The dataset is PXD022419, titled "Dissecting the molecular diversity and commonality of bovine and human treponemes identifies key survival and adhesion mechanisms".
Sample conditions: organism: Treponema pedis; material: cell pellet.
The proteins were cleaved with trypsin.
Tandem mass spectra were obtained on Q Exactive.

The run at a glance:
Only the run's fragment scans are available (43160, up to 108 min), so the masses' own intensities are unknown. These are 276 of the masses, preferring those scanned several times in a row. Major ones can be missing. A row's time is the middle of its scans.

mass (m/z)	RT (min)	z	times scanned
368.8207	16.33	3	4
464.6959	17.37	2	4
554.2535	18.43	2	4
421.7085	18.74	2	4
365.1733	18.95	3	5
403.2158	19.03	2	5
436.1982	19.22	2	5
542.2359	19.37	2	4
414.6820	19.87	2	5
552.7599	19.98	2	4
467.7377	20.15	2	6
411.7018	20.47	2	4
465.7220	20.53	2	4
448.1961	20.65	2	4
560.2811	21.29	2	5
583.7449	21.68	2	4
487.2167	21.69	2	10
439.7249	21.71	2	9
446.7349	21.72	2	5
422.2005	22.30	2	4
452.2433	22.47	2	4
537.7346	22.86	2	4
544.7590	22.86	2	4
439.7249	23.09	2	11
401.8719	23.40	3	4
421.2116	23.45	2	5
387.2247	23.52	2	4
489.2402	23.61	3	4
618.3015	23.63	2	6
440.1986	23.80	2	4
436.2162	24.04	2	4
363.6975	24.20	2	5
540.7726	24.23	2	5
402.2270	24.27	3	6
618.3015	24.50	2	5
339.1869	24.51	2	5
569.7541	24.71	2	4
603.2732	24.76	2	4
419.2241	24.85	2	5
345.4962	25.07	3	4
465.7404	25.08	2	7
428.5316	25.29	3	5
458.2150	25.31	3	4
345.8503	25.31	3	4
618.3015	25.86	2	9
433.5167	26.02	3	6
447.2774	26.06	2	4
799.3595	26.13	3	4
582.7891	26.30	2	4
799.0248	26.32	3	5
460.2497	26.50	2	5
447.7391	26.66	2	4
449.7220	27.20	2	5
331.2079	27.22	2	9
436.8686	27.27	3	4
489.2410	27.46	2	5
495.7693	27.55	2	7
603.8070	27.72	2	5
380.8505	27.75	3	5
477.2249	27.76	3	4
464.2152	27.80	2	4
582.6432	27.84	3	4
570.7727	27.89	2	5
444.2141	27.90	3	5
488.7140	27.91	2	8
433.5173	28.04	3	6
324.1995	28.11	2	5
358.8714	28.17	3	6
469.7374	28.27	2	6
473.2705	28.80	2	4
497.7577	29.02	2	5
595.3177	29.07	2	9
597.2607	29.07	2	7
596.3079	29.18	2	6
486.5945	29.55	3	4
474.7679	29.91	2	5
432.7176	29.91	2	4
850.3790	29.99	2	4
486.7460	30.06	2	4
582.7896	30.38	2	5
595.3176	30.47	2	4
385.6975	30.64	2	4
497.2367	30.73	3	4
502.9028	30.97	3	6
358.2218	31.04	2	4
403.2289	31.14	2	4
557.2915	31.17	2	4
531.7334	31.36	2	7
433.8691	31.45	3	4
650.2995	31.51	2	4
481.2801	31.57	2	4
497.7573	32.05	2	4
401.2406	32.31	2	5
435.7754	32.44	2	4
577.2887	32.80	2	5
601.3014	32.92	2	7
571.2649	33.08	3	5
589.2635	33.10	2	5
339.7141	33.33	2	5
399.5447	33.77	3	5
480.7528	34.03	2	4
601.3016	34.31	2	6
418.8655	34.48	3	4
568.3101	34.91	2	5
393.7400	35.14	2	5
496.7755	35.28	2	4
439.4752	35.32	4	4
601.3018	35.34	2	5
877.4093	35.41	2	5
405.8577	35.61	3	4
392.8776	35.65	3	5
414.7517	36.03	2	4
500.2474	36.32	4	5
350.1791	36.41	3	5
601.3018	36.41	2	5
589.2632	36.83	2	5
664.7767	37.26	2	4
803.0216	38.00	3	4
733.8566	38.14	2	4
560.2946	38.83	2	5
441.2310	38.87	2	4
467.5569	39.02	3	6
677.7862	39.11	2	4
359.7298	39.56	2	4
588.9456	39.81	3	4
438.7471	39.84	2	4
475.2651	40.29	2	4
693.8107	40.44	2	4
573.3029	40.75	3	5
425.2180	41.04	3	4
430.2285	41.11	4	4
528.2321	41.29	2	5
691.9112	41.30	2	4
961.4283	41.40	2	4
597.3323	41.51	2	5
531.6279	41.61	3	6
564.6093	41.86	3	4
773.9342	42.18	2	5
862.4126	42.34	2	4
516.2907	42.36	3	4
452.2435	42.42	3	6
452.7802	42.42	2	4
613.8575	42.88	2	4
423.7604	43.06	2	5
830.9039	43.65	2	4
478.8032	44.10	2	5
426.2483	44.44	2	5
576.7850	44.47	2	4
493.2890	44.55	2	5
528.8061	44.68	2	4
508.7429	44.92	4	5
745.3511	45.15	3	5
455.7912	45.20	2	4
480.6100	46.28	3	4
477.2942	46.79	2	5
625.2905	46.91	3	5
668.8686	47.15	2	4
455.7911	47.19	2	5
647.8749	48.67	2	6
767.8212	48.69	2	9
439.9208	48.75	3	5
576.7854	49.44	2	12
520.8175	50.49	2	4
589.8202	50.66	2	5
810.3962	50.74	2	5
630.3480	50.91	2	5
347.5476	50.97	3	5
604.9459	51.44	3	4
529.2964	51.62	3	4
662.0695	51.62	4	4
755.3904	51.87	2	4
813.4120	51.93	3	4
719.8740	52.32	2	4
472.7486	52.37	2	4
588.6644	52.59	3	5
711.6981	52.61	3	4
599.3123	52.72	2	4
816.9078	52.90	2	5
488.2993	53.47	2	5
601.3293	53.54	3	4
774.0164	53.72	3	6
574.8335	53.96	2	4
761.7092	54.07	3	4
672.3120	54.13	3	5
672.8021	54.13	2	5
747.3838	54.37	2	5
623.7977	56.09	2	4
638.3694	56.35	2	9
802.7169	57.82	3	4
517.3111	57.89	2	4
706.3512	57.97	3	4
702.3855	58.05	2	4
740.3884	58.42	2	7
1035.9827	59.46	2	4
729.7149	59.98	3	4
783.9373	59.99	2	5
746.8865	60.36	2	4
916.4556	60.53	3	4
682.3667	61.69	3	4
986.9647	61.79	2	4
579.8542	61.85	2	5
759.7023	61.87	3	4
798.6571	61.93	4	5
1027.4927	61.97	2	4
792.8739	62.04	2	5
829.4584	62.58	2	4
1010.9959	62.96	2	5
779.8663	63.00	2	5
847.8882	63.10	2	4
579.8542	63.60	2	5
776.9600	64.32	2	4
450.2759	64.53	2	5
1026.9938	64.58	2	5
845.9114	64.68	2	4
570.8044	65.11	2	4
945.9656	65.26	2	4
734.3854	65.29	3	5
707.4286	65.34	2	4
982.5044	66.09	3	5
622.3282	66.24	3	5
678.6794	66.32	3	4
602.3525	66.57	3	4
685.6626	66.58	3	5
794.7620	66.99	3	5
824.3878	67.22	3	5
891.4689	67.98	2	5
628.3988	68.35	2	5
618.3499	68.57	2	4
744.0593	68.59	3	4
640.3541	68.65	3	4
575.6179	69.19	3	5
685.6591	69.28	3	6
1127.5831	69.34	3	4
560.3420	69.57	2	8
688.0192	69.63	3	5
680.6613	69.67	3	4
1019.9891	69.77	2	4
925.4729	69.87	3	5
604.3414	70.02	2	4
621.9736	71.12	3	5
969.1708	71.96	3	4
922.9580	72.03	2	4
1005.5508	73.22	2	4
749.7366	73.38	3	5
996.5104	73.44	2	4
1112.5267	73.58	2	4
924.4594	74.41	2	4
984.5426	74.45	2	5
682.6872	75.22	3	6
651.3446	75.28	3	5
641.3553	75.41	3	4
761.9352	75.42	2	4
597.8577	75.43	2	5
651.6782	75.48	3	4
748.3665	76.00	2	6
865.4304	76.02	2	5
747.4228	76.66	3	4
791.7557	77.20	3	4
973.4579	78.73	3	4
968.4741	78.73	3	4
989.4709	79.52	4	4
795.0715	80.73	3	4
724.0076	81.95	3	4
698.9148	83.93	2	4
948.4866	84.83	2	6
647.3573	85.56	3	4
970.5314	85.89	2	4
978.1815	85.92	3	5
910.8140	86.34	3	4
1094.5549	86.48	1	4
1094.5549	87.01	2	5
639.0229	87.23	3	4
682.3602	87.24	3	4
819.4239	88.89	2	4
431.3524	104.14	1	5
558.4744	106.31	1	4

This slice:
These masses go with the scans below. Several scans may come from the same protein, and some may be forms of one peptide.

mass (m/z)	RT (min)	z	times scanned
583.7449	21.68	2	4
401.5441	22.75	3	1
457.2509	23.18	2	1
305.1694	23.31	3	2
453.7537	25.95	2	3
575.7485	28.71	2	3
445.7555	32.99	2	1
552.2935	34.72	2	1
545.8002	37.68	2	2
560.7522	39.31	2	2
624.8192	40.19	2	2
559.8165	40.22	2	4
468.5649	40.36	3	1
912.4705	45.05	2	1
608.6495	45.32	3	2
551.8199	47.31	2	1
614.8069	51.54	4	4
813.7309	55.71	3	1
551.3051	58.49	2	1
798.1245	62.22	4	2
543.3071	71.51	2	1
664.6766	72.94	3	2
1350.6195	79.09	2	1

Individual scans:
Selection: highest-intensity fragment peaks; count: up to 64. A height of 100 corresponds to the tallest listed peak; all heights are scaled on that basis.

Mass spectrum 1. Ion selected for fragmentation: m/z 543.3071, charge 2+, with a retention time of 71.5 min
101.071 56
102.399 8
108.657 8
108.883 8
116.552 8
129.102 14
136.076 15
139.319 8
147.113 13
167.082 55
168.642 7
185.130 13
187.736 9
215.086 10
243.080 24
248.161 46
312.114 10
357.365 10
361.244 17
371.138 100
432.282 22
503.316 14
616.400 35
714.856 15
Ranking:
1) (pyro)-QMQVLAALTK 99%
From: methylaspartate ammonia-lyase (TPE_1176, S6A3L3, Treponema pedis)
Peak assignments: y1 at 147.113, y2 at 248.161, y3 at 361.244, y4 at 432.282, y5 at 503.316, y6 at 616.400, b2 at 243.080, b3 at 371.138, y1-H2O at 129.102, a2 at 215.086, int(LA) at 185.130, Q immonium at 101.071

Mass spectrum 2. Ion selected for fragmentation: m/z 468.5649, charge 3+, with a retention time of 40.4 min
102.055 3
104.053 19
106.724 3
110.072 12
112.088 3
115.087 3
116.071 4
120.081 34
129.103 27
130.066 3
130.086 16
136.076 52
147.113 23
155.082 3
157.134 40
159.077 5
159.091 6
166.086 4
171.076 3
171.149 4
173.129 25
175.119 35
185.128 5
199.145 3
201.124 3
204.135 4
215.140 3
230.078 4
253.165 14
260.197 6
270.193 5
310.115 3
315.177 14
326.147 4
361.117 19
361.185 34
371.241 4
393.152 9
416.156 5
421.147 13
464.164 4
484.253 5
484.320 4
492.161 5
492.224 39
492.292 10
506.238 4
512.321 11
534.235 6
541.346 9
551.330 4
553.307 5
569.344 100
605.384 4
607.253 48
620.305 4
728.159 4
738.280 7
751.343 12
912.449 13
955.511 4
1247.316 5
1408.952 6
Ranking:
1) LRIEGPMDMGER 99%
From: methylaspartate ammonia-lyase (TPE_1176, S6A3L3, Treponema pedis)
Peak assignments: y1 at 175.119, y3 at 361.185, y4 at 492.224, y5 at 607.253, b2 at 270.193, b4 at 512.321, b5 at 569.344, b2-NH3 at 253.165, b5-H2O at 551.330, a5 at 541.346, int(GP) at 155.082, E immonium at 102.055, M immonium at 104.053, R-NH3 immonium at 112.088

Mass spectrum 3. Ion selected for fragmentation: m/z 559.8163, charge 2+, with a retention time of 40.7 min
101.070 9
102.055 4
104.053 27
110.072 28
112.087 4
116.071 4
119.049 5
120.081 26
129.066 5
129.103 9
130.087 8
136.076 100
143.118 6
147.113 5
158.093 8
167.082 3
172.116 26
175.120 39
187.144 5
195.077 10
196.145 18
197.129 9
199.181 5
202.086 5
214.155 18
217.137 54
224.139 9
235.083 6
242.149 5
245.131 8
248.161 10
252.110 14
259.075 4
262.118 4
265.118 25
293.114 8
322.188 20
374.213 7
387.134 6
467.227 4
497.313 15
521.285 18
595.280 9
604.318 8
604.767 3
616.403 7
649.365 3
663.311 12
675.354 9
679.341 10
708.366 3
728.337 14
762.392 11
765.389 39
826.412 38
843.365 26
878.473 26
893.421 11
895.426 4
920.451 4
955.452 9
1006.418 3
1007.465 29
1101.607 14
Compared with scan 1, the neutral mass is about 33.02 Da heavier. Recurring here: that scan's y1, y2 and y6.
Ranking:
1) QM(ox)QVLAALTK 90%
From: methylaspartate ammonia-lyase (TPE_1176, S6A3L3, Treponema pedis)
Peak assignments: y1 at 147.113, y2 at 248.161, y6 at 616.403, y1-H2O at 129.103, y1-NH3 at 130.087, b2-NH3 at 259.075, b3-NH3 at 387.134, a1 at 101.070, M immonium at 104.053

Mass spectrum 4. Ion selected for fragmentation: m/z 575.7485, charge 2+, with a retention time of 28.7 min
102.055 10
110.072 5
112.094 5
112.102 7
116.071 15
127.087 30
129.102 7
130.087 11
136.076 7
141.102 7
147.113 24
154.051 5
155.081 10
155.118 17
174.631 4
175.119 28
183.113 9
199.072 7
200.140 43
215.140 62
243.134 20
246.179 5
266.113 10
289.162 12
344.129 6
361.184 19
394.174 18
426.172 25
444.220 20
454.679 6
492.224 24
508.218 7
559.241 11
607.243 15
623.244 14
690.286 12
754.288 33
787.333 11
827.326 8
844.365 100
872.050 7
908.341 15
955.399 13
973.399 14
Ranking:
1) IEGPMDM(ox)GER 55%
2) IEGPM(ox)DMGER 45%
From: methylaspartate ammonia-lyase (TPE_1176, S6A3L3, Treponema pedis)
Peak assignments (best match): y1 at 175.119, y3 at 361.184, y4 at 508.218, y5 at 623.244, y6 at 754.288, y7 2+ at 426.172, y8 2+ at 454.679, b2 at 243.134, y4-CH4SO at 444.220, y6-CH4SO at 690.286, y7-CH4SO 2+ at 394.174, y8-CH4SO at 844.365, y9-CH4SO at 973.399, a2 at 215.140, int(PMD) at 344.129, E immonium at 102.055

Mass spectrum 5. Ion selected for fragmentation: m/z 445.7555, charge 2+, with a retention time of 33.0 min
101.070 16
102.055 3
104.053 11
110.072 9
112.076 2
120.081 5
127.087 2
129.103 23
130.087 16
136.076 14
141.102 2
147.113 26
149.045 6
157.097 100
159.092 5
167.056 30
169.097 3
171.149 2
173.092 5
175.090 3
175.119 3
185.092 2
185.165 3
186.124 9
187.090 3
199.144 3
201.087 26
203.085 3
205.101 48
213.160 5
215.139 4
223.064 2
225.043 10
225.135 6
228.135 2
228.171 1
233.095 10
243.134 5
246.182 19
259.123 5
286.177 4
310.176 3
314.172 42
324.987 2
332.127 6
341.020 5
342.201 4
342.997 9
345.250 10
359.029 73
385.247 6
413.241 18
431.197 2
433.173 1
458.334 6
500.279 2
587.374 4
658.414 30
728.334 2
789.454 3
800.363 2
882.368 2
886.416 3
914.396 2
Ranking:
1) TMAEIVVK 99%
From: methylaspartate ammonia-lyase (TPE_1176, S6A3L3, Treponema pedis)
Peak assignments: y1 at 147.113, y2 at 246.182, y3 at 345.250, y4 at 458.334, y5 at 587.374, y6 at 658.414, y7 at 789.454, b2 at 233.095, b4 at 433.173, y1-H2O at 129.103, y1-NH3 at 130.087, y2-H2O at 228.171, a2 at 205.101, int(AEI) at 314.172, int(MAE) at 332.127, int(EIV) at 342.201, int(AEIV) at 413.241, E immonium at 102.055, M immonium at 104.053

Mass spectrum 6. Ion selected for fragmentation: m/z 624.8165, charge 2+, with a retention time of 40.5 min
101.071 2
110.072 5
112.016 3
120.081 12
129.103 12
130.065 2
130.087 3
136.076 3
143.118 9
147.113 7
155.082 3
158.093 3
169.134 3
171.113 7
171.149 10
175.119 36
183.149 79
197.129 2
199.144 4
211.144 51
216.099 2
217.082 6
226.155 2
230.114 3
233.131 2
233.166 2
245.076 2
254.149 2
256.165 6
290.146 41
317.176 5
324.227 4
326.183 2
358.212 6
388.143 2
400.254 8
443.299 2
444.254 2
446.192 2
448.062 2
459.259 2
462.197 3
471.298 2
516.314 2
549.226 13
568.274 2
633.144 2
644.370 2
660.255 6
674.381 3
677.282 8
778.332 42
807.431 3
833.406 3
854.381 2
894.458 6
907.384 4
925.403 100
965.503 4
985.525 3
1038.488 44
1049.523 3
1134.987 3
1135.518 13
Ranking:
1) IPIFTQSGDDR 99%
From: methylaspartate ammonia-lyase (TPE_1176, S6A3L3, Treponema pedis)
Peak assignments: y1 at 175.119, y2 at 290.146, y4 at 462.197, y5 at 549.226, y6 at 677.282, y7 at 778.332, y8 at 925.403, y9 at 1038.488, y10 2+ at 568.274, b2 at 211.144, b3 at 324.227, b4 at 471.298, y1-NH3 at 158.093, y3-NH3 at 388.143, y6-NH3 at 660.255, y8-H2O at 907.384, a2 at 183.149, a4 at 443.299, int(QS) at 216.099, int(TQ) at 230.114, int(PIF) at 358.212, int(PIFT) at 459.259, Q immonium at 101.071, F immonium at 120.081

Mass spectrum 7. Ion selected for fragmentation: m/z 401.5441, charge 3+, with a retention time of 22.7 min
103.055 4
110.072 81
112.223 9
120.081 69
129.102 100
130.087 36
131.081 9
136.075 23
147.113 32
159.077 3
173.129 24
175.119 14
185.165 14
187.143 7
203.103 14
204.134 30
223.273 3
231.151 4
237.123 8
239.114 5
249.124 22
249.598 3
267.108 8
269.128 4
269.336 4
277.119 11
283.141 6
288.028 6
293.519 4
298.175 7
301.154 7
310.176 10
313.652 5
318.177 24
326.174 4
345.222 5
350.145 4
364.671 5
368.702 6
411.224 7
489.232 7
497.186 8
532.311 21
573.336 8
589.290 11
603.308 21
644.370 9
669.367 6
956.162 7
Ranking:
1) KFEEHTINGK 90%
From: methylaspartate ammonia-lyase (TPE_1176, S6A3L3, Treponema pedis)
Peak assignments: y1 at 147.113, y2 at 204.134, y3 at 318.177, y5 at 532.311, y6 at 669.367, y1-H2O at 129.102, y1-NH3 at 130.087, y3-NH3 at 301.154, int(HT) at 239.114, int(FE-CO) at 249.124, int(EH) at 267.108, int(FE) at 277.119, H immonium at 110.072, F immonium at 120.081

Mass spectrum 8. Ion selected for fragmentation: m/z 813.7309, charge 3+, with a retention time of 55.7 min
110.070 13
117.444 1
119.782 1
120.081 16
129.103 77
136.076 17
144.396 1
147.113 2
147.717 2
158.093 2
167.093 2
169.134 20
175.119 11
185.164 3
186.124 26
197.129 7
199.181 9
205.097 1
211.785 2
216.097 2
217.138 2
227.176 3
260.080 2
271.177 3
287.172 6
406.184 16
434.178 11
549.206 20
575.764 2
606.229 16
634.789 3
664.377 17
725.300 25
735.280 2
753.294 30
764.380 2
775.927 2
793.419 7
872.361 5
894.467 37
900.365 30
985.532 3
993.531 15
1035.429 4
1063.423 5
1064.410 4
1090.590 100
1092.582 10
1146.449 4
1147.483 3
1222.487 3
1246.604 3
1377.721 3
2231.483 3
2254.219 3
Ranking:
1) (pyro)-QGAGHDGFFYTGKPVTEGFTAIR 99%
From: methylaspartate ammonia-lyase (TPE_1176, S6A3L3, Treponema pedis)
Peak assignments: y1 at 175.119, y6 at 664.377, y7 at 793.419, y8 at 894.467, y9 at 993.531, y10 at 1090.590, b5 at 434.178, b6 at 549.206, b7 at 606.229, b8 at 753.294, b9 at 900.365, b10 at 1063.423, y1-NH3 at 158.093, y2-NH3 at 271.177, b8-H2O at 735.280, b11-H2O at 1146.449, a5 at 406.184, a8 at 725.300, a10 at 1035.429, int(PV-CO) at 169.134, int(GK) at 186.124, int(PV) at 197.129, int(GF) at 205.097, int(TGK) at 287.172, H immonium at 110.070, F immonium at 120.081, Y immonium at 136.076

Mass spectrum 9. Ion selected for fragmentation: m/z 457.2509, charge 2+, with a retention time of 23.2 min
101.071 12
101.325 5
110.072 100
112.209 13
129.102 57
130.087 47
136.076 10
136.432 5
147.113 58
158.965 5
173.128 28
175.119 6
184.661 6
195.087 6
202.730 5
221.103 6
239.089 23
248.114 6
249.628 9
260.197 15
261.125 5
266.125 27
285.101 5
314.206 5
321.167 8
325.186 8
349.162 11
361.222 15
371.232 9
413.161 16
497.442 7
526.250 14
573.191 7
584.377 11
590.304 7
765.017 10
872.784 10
Ranking:
1) AGHM(ox)IQIK 99%
From: methylaspartate ammonia-lyase (TPE_1176, S6A3L3, Treponema pedis)
Peak assignments: y1 at 147.113, y2 at 260.197, b3 at 266.125, b4 at 413.161, b5 at 526.250, y1-H2O at 129.102, y1-NH3 at 130.087, y3-NH3 at 371.232, y5-CH4SO at 584.377, b3-H2O at 248.114, b4-CH4SO at 349.162, b6-CH4SO at 590.304, a2 at 101.071, int(GH) at 195.087, int(M(ox)I) at 261.125, int(HM(ox)) at 285.101, H immonium at 110.072

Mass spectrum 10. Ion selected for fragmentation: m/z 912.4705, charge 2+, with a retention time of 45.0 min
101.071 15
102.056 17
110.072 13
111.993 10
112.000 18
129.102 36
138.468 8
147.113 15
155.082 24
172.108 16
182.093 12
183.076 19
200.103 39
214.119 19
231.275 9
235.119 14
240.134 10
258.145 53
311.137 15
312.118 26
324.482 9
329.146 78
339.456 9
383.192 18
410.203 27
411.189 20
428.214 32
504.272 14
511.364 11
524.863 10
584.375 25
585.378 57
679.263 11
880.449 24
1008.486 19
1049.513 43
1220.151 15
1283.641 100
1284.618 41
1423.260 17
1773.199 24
Ranking:
1) QAEVLPHGLFNNVEEK 90%
From: methylaspartate ammonia-lyase (TPE_1176, S6A3L3, Treponema pedis)
Peak assignments: y1 at 147.113, y4 at 504.272, y11 at 1283.641, b2 at 200.103, b3 at 329.146, b4 at 428.214, y1-H2O at 129.102, y2-H2O at 258.145, b2-H2O at 182.093, b2-NH3 at 183.076, b3-H2O at 311.137, b3-NH3 at 312.118, b4-H2O at 410.203, b4-NH3 at 411.189, a1 at 101.071, a2 at 172.108, int(NV) at 214.119, int(PH) at 235.119, E immonium at 102.056, H immonium at 110.072

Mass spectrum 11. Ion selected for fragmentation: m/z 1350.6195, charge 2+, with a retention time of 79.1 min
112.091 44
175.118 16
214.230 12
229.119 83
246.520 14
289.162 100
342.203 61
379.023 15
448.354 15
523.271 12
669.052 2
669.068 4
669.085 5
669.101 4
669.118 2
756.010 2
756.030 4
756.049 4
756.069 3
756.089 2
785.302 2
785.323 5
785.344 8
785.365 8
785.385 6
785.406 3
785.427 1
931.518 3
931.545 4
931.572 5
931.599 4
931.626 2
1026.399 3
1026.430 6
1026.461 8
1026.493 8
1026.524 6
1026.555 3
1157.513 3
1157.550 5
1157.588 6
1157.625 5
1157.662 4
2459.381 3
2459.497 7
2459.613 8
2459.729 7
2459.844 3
Ranking:
1) VELVADEWC(cam)NTLEDIQYFADNR 90%
From: methylaspartate ammonia-lyase (TPE_1176, S6A3L3, Treponema pedis)
Peak assignments: y1 at 175.118, y2 at 289.162, y6 at 785.365, y8 at 1026.493, b2 at 229.119, b3 at 342.203

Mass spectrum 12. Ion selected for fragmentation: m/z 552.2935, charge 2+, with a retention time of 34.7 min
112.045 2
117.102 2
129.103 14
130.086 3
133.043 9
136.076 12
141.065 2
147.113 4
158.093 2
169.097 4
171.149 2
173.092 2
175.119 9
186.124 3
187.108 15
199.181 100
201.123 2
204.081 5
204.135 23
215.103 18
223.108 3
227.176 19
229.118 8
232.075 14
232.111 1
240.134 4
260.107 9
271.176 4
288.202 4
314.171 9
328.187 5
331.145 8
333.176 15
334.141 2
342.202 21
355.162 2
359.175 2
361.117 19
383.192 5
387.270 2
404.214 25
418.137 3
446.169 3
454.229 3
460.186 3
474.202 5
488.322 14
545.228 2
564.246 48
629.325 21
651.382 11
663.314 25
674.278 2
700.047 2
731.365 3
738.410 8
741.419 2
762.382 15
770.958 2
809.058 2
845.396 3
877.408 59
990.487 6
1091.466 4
Ranking:
1) IIDVVC(cam)AEGK 99%
From: methylaspartate ammonia-lyase (TPE_1176, S6A3L3, Treponema pedis)
Peak assignments: y1 at 147.113, y2 at 204.135, y3 at 333.176, y4 at 404.214, y5 at 564.246, y6 at 663.314, y7 at 762.382, y8 at 877.408, y9 at 990.487, b2 at 227.176, b3 at 342.202, y1-H2O at 129.103, y1-NH3 at 130.086, y2-H2O at 186.124, y2-NH3 at 187.108, a2 at 199.181, int(ID-CO) at 201.123, int(C(cam)A-CO) at 204.081, int(DV) at 215.103, int(ID) at 229.118, int(C(cam)A) at 232.075, int(VC(cam)-CO) at 232.111, int(VC(cam)) at 260.107, int(DVV) at 314.171, int(IDV) at 328.187, int(VC(cam)A) at 331.145, int(VVC(cam)) at 359.175, int(C(cam)AE) at 361.117, int(C(cam)AEG) at 418.137, int(VC(cam)AE) at 460.186, int(DVVC(cam)) at 474.202, C(cam) immonium at 133.043

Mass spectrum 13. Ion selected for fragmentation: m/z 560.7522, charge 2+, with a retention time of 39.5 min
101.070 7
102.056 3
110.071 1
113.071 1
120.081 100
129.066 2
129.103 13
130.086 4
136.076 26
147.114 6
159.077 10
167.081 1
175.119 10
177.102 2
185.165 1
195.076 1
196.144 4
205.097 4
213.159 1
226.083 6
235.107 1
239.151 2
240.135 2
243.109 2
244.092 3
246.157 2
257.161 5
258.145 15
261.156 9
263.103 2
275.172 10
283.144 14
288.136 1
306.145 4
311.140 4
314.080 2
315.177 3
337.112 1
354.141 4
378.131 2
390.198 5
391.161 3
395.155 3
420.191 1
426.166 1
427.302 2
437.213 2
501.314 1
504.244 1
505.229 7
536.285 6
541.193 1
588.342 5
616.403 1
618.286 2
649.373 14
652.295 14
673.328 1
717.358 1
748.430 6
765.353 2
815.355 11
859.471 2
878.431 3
Ranking:
1) TGFYFDDQK 99%
From: methylaspartate ammonia-lyase (TPE_1176, S6A3L3, Treponema pedis)
Peak assignments: y1 at 147.114, y2 at 275.172, y3 at 390.198, y4 at 505.229, y5 at 652.295, y6 at 815.355, b2 at 159.077, b3 at 306.145, y1-H2O at 129.103, y1-NH3 at 130.086, y2-H2O at 257.161, y2-NH3 at 258.145, b3-H2O at 288.136, int(GF-CO) at 177.102, int(GF) at 205.097, int(FD-CO) at 235.107, int(DQ) at 244.092, int(FD) at 263.103, int(FY-CO) at 283.144, int(FY) at 311.140, int(FDD) at 378.131, int(YFD) at 426.166, int(YFDD) at 541.193, Q immonium at 101.070, F immonium at 120.081, Y immonium at 136.076

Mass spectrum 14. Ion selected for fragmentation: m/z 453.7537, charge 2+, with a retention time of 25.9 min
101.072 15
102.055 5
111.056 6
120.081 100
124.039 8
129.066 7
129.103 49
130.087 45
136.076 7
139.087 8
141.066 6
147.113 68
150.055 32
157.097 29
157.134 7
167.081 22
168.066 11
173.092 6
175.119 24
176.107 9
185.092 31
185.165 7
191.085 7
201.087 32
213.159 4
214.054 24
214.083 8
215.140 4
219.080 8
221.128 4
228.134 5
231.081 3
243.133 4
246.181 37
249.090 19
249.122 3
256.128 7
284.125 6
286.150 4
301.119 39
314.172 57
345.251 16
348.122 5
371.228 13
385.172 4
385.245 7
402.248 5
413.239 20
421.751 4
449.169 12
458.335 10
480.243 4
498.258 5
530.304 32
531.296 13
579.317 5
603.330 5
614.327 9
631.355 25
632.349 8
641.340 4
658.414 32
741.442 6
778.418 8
Compared with scan 5, this peptide measures about 16.00 Da heavier. Recurring here: scan 5's y1, y2, y3, y4 and y6. Shifted by that mass: scan 5's b2 to 249.090, b4 to 449.169.
Ranking:
1) TM(ox)AEIVVK 99%
From: methylaspartate ammonia-lyase (TPE_1176, S6A3L3, Treponema pedis)
Peak assignments: y1 at 147.113, y2 at 246.181, y3 at 345.251, y4 at 458.335, y6 at 658.414, b2 at 249.090, b4 at 449.169, y1-H2O at 129.103, y1-NH3 at 130.087, b2-CH4SO at 185.092, b2-H2O at 231.081, b3-CH4SO at 256.128, b4-CH4SO at 385.172, b5-CH4SO at 498.258, p-CH4SO 2+ at 421.751, int(AEI) at 314.172, int(M(ox)AE) at 348.122, int(AEIV) at 413.239, E immonium at 102.055

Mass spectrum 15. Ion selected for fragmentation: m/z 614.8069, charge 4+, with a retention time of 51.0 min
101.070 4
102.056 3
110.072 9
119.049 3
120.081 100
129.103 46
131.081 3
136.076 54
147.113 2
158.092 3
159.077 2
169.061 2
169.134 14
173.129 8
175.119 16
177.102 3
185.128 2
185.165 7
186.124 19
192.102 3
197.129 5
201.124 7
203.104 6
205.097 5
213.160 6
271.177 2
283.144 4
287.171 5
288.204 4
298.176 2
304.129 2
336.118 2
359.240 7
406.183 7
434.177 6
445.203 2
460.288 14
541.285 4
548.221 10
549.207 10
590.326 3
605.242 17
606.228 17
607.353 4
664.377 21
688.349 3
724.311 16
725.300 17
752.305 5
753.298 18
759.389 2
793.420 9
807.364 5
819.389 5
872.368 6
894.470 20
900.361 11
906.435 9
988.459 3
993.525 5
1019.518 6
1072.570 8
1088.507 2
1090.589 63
Against scan 8, this peptide measures about 17.03 Da heavier. The peaks in common include that scan's y1, y6, y7, y8 and y10.
Ranking:
1) QGAGHDGFFYTGKPVTEGFTAIR 90%
From: methylaspartate ammonia-lyase (TPE_1176, S6A3L3, Treponema pedis)
Peak assignments: y1 at 175.119, y2 at 288.204, y3 at 359.240, y4 at 460.288, y5 at 607.353, y6 at 664.377, y7 at 793.420, y8 at 894.470, y10 at 1090.589, y2-NH3 at 271.177, y5-NH3 at 590.326, y10-H2O at 1072.570, b2-NH3 at 169.061, b5-NH3 at 434.177, b6-H2O at 548.221, b6-NH3 at 549.207, b7-H2O at 605.242, b7-NH3 at 606.228, b8-H2O at 752.305, b8-NH3 at 753.298, b9-NH3 at 900.361, a1 at 101.070, a2 at 158.092, int(TG-CO) at 131.081, int(TG) at 159.077, int(PV-CO) at 169.134, int(VT-CO) at 173.129, int(GF-CO) at 177.102, int(AI) at 185.128, int(GK) at 186.124, int(PV) at 197.129, int(VT) at 201.124, int(GF) at 205.097, int(TGK) at 287.171, int(PVT) at 298.176, E immonium at 102.056, H immonium at 110.072, F immonium at 120.081, Y immonium at 136.076

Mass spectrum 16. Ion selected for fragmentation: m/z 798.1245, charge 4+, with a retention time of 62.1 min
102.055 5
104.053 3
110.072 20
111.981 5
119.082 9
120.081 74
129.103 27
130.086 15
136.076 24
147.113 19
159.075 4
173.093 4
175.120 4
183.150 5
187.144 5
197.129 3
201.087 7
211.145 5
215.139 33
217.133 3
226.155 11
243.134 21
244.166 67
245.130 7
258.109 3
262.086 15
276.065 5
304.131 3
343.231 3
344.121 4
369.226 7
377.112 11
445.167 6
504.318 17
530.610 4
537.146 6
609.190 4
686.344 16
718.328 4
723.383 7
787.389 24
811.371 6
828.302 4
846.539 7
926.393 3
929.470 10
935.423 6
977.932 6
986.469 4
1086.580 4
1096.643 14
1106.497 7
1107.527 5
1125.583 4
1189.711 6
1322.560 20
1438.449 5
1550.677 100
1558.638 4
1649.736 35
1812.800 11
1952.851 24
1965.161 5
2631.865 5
Ranking:
1) TC(cam)DC(cam)YKPIFHIDVYGTIGDFTNNDVPK 99%
From: methylaspartate ammonia-lyase (TPE_1176, S6A3L3, Treponema pedis)
Peak assignments: y1 at 147.113, y2 at 244.166, y3 at 343.231, y6 at 686.344, y7 at 787.389, y10 at 1106.497, b2 at 262.086, b3 at 377.112, b4 at 537.146, b6 at 828.302, b10 at 1322.560, b11 2+ at 718.328, b12 at 1550.677, b13 at 1649.736, b14 at 1812.800, b15 2+ at 935.423, y1-H2O at 129.103, y1-NH3 at 130.086, y2-H2O at 226.155, b16-H2O at 1952.851, int(GT) at 159.075, int(PI-CO) at 183.150, int(TI-CO) at 187.144, int(VP) at 197.129, int(PI) at 211.145, int(TI) at 215.139, int(C(cam)D) at 276.065, int(NND) at 344.121, int(TNND) at 445.167, int(PIFHID) at 723.383, H immonium at 110.072, F immonium at 120.081, Y immonium at 136.076

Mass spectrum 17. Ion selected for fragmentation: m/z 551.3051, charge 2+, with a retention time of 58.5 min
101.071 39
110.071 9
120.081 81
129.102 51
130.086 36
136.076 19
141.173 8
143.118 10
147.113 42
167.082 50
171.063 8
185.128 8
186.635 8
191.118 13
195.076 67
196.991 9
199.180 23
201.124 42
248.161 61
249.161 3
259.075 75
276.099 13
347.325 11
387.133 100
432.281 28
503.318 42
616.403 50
Relative to scan 1, this peptide measures about 16.00 Da heavier. Shared peaks include that scan's y1, y2, y4, y5 and y6. Moved by the same mass: scan 1's b2 to 259.075, b3 to 387.133.
Ranking:
1) (pyro)-QM(ox)QVLAALTK 99%
From: methylaspartate ammonia-lyase (TPE_1176, S6A3L3, Treponema pedis)
Peak assignments: y1 at 147.113, y2 at 248.161, y4 at 432.281, y5 at 503.318, y6 at 616.403, b2 at 259.075, b3 at 387.133, y1-H2O at 129.102, y1-NH3 at 130.086, b2-CH4SO at 195.076, int(LA) at 185.128, int(M(ox)Q) at 276.099, Q immonium at 101.071

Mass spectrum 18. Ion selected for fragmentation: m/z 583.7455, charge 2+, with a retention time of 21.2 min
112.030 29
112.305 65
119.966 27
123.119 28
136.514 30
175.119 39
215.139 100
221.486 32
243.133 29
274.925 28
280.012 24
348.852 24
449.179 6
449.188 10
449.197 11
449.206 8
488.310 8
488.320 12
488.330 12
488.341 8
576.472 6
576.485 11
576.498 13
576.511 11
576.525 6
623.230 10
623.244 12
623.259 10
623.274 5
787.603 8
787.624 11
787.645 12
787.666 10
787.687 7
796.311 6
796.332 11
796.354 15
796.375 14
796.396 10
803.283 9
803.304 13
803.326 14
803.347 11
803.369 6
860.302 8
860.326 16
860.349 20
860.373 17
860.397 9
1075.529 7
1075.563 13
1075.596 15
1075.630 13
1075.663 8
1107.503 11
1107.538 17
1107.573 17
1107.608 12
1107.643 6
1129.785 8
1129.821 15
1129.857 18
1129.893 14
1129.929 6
Ranking:
1) IEGPM(ox)DM(ox)GER 90%
From: methylaspartate ammonia-lyase (TPE_1176, S6A3L3, Treponema pedis)
Peak assignments: y1 at 175.119, y5 at 623.244, b2 at 243.133, a2 at 215.139

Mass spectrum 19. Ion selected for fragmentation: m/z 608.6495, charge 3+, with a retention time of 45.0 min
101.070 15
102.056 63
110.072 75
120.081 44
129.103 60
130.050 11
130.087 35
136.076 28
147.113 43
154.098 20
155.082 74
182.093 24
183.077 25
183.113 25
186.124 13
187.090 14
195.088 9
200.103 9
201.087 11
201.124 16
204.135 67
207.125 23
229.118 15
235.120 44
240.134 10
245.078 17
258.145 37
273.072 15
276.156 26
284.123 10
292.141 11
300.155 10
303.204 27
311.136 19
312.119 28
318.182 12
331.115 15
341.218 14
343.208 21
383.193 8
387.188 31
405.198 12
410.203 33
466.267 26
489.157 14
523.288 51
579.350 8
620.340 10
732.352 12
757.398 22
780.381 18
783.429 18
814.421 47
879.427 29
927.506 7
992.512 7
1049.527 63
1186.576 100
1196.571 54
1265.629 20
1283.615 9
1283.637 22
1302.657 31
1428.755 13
The same neutral mass as scan 10, in a different charge state and at about the same time. Shared peaks include that scan's b2, y1 and y11.
Ranking:
1) QAEVLPHGLFNNVEEK 99%
From: methylaspartate ammonia-lyase (TPE_1176, S6A3L3, Treponema pedis)
Peak assignments: y1 at 147.113, y2 at 276.156, y3 at 405.198, y6 at 732.352, y7 at 879.427, y8 at 992.512, y9 at 1049.527, y10 at 1186.576, y11 at 1283.637, b2 at 200.103, y1-H2O at 129.103, y1-NH3 at 130.087, y2-H2O at 258.145, y3-H2O at 387.188, y11-H2O at 1265.629, b2-H2O at 182.093, b2-NH3 at 183.077, b3-H2O at 311.136, b3-NH3 at 312.119, b4-H2O at 410.203, b5-H2O at 523.288, b6-H2O at 620.340, b7-H2O at 757.398, b8-H2O at 814.421, b9-H2O at 927.506, b12-H2O at 1302.657, a1 at 101.070, int(HG) at 195.088, int(AE) at 201.087, int(EV-CO) at 201.124, int(PH-CO) at 207.125, int(EV) at 229.118, int(PH) at 235.120, int(PHG) at 292.141, int(AEV) at 300.155, int(GLF) at 318.182, E immonium at 102.056, H immonium at 110.072, F immonium at 120.081

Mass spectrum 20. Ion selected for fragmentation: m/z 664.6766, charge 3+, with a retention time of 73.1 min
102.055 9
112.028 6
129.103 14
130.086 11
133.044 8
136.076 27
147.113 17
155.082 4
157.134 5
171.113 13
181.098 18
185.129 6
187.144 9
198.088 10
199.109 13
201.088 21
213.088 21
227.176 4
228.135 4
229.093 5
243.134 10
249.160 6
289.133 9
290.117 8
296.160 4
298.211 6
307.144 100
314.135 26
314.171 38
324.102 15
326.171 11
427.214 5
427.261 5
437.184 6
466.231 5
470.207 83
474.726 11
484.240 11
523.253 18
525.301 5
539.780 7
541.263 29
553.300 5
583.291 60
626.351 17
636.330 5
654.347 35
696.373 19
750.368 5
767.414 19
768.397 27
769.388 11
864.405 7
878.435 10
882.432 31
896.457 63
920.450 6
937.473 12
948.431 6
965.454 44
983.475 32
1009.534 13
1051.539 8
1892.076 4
Ranking:
1) TPDLGGINNTIEAILYC(cam)K 99%
From: methylaspartate ammonia-lyase (TPE_1176, S6A3L3, Treponema pedis)
Peak assignments: y1 at 147.113, y2 at 307.144, y3 at 470.207, y4 at 583.291, y5 at 696.373, y6 at 767.414, y7 at 896.457, y8 at 1009.534, b2 at 199.109, b3 at 314.135, b4 at 427.214, b5 at 484.240, b6 at 541.263, b7 at 654.347, b8 at 768.397, b9 at 882.432, b10 at 983.475, y1-H2O at 129.103, y1-NH3 at 130.086, y2-H2O at 289.133, y2-NH3 at 290.117, y7-H2O at 878.435, y17-NH3 2+ at 937.473, b2-H2O at 181.098, b5-H2O at 466.231, b6-H2O at 523.253, b7-H2O at 636.330, a2 at 171.113, a7 at 626.351, int(AI-CO) at 157.134, int(AI) at 185.129, int(EA) at 201.088, int(PD) at 213.088, int(IL) at 227.176, int(IN) at 228.135, int(NN) at 229.093, int(IE) at 243.134, int(IEA-H2O) at 296.160, int(AIL) at 298.211, int(IEA) at 314.171, int(YC(cam)) at 324.102, int(PDL) at 326.171, int(LYC(cam)) at 437.184, int(PDLGGI) at 553.300, E immonium at 102.055, C(cam) immonium at 133.044, Y immonium at 136.076

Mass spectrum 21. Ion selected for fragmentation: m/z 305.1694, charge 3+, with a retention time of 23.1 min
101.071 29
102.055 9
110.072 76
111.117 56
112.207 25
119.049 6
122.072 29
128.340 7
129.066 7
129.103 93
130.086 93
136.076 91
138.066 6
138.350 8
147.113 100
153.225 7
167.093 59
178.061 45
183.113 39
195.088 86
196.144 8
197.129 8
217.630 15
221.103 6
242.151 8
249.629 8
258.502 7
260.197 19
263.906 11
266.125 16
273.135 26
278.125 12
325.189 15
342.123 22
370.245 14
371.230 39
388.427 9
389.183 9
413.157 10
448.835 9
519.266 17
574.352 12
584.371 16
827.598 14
The same neutral mass as scan 9, in a different charge state and at about the same time. The peaks in common include scan 9's b3, b4, y1 and y2.
Ranking:
1) AGHM(ox)IQIK 99%
From: methylaspartate ammonia-lyase (TPE_1176, S6A3L3, Treponema pedis)
Peak assignments: y1 at 147.113, y2 at 260.197, b2 at 129.066, b3 at 266.125, b4 at 413.157, y1-H2O at 129.103, y1-NH3 at 130.086, y3-H2O at 370.245, y3-NH3 at 371.230, a2 at 101.071, int(GHM(ox)) at 342.123, int(M(ox)IQ) at 389.183, H immonium at 110.072

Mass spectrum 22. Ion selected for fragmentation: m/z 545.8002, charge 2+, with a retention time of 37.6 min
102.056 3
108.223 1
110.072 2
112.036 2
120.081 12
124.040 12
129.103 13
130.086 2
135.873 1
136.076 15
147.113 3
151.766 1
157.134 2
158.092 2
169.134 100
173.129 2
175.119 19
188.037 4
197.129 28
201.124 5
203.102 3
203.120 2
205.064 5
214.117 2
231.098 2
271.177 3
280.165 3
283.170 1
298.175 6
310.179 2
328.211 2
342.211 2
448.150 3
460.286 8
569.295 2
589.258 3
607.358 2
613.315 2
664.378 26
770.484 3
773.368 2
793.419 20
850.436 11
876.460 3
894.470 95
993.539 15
Against scan 15, this peptide measures about 1365.61 Da lighter. Shared peaks include scan 15's y1, y4, y5, y6, y7 and y8.
Ranking:
1) PVTEGFTAIR 99%
From: methylaspartate ammonia-lyase (TPE_1176, S6A3L3, Treponema pedis)
Peak assignments: y1 at 175.119, y4 at 460.286, y5 at 607.358, y6 at 664.378, y7 at 793.419, y8 at 894.470, y9 at 993.539, b2 at 197.129, b3 at 298.175, y1-NH3 at 158.092, y2-NH3 at 271.177, y3-NH3 at 342.211, y8-H2O at 876.460, b3-H2O at 280.165, a2 at 169.134, int(VT-CO) at 173.129, int(VT) at 201.124, int(TE-CO) at 203.102, int(TE) at 231.098, E immonium at 102.056, F immonium at 120.081

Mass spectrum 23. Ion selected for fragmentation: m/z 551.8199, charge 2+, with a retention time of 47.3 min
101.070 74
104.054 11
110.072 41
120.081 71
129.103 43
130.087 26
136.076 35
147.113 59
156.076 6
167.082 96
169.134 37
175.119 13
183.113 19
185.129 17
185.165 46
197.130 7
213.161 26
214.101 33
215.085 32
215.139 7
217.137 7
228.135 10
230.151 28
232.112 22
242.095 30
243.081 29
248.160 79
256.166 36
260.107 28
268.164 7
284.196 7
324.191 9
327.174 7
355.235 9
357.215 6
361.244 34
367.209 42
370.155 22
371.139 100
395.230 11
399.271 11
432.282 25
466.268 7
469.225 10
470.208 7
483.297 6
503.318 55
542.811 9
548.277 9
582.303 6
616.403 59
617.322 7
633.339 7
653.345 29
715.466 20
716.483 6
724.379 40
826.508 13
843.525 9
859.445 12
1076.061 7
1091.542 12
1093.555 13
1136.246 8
Against scan 3, the neutral mass is about 15.99 Da lighter. Recurring here: that scan's y1, y2 and y6.
Ranking:
1) QMQVLAALTK 99%
From: methylaspartate ammonia-lyase (TPE_1176, S6A3L3, Treponema pedis)
Peak assignments: y1 at 147.113, y2 at 248.160, y3 at 361.244, y4 at 432.282, y5 at 503.318, y6 at 616.403, y7 at 715.466, y8 at 843.525, b2 at 260.107, y1-H2O at 129.103, y1-NH3 at 130.087, y2-H2O at 230.151, y8-NH3 at 826.508, b2-H2O at 242.095, b2-NH3 at 243.081, b3-H2O at 370.155, b3-NH3 at 371.139, b4-H2O at 469.225, b4-NH3 at 470.208, b5-H2O at 582.303, b6-H2O at 653.345, b7-H2O at 724.379, a1 at 101.070, a2 at 232.112, p-H2O 2+ at 542.811, int(LA) at 185.129, int(VL-CO) at 185.165, int(LT-H2O) at 197.130, int(VL) at 213.161, int(LT) at 215.139, int(QV) at 228.135, int(LAA) at 256.166, int(VLA) at 284.196, int(VLAA) at 355.235, int(AALT) at 357.215, M immonium at 104.054

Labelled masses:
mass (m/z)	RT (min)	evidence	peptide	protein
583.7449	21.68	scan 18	IEGPM(ox)DM(ox)GER	methylaspartate ammonia-lyase (S6A3L3)
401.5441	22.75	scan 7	KFEEHTINGK	methylaspartate ammonia-lyase (S6A3L3)
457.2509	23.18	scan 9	AGHM(ox)IQIK	methylaspartate ammonia-lyase (S6A3L3)
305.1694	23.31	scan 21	AGHM(ox)IQIK	methylaspartate ammonia-lyase (S6A3L3)
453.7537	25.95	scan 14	TM(ox)AEIVVK	methylaspartate ammonia-lyase (S6A3L3)
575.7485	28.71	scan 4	IEGPMDM(ox)GER (site uncertain)	methylaspartate ammonia-lyase (S6A3L3)
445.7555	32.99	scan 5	TMAEIVVK	methylaspartate ammonia-lyase (S6A3L3)
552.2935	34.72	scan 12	IIDVVC(cam)AEGK	methylaspartate ammonia-lyase (S6A3L3)
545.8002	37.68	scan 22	PVTEGFTAIR	methylaspartate ammonia-lyase (S6A3L3)
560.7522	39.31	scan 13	TGFYFDDQK	methylaspartate ammonia-lyase (S6A3L3)
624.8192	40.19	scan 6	IPIFTQSGDDR	methylaspartate ammonia-lyase (S6A3L3)
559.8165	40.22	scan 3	QM(ox)QVLAALTK	methylaspartate ammonia-lyase (S6A3L3)
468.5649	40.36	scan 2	LRIEGPMDMGER	methylaspartate ammonia-lyase (S6A3L3)
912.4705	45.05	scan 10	QAEVLPHGLFNNVEEK	methylaspartate ammonia-lyase (S6A3L3)
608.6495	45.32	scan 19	QAEVLPHGLFNNVEEK	methylaspartate ammonia-lyase (S6A3L3)
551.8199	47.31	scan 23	QMQVLAALTK	methylaspartate ammonia-lyase (S6A3L3)
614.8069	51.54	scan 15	QGAGHDGFFYTGKPVTEGFTAIR	methylaspartate ammonia-lyase (S6A3L3)
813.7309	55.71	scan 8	(pyro)-QGAGHDGFFYTGKPVTEGFTAIR	methylaspartate ammonia-lyase (S6A3L3)
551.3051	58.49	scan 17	(pyro)-QM(ox)QVLAALTK	methylaspartate ammonia-lyase (S6A3L3)
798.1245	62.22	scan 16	TC(cam)DC(cam)YKPIFHIDVYGTIGDFTNNDVPK	methylaspartate ammonia-lyase (S6A3L3)
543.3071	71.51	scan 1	(pyro)-QMQVLAALTK	methylaspartate ammonia-lyase (S6A3L3)
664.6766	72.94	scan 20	TPDLGGINNTIEAILYC(cam)K	methylaspartate ammonia-lyase (S6A3L3)
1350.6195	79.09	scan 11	VELVADEWC(cam)NTLEDIQYFADNR	methylaspartate ammonia-lyase (S6A3L3)

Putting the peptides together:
- Scans 1, 2, 3, 4, 5, 6, 7, 8, 9, 10, 11, 12, 13, 14, 15, 16, 17, 18, 19, 20, 21, 22 and 23: 15 peptides of methylaspartate ammonia-lyase (TPE_1176, S6A3L3, Treponema pedis). These scans cover residues 3-21, 25-47, 115-124, 149-156, 167-177, 188-203, 227-253, 270-281, 284-293 and 302-349 of its 412 residues.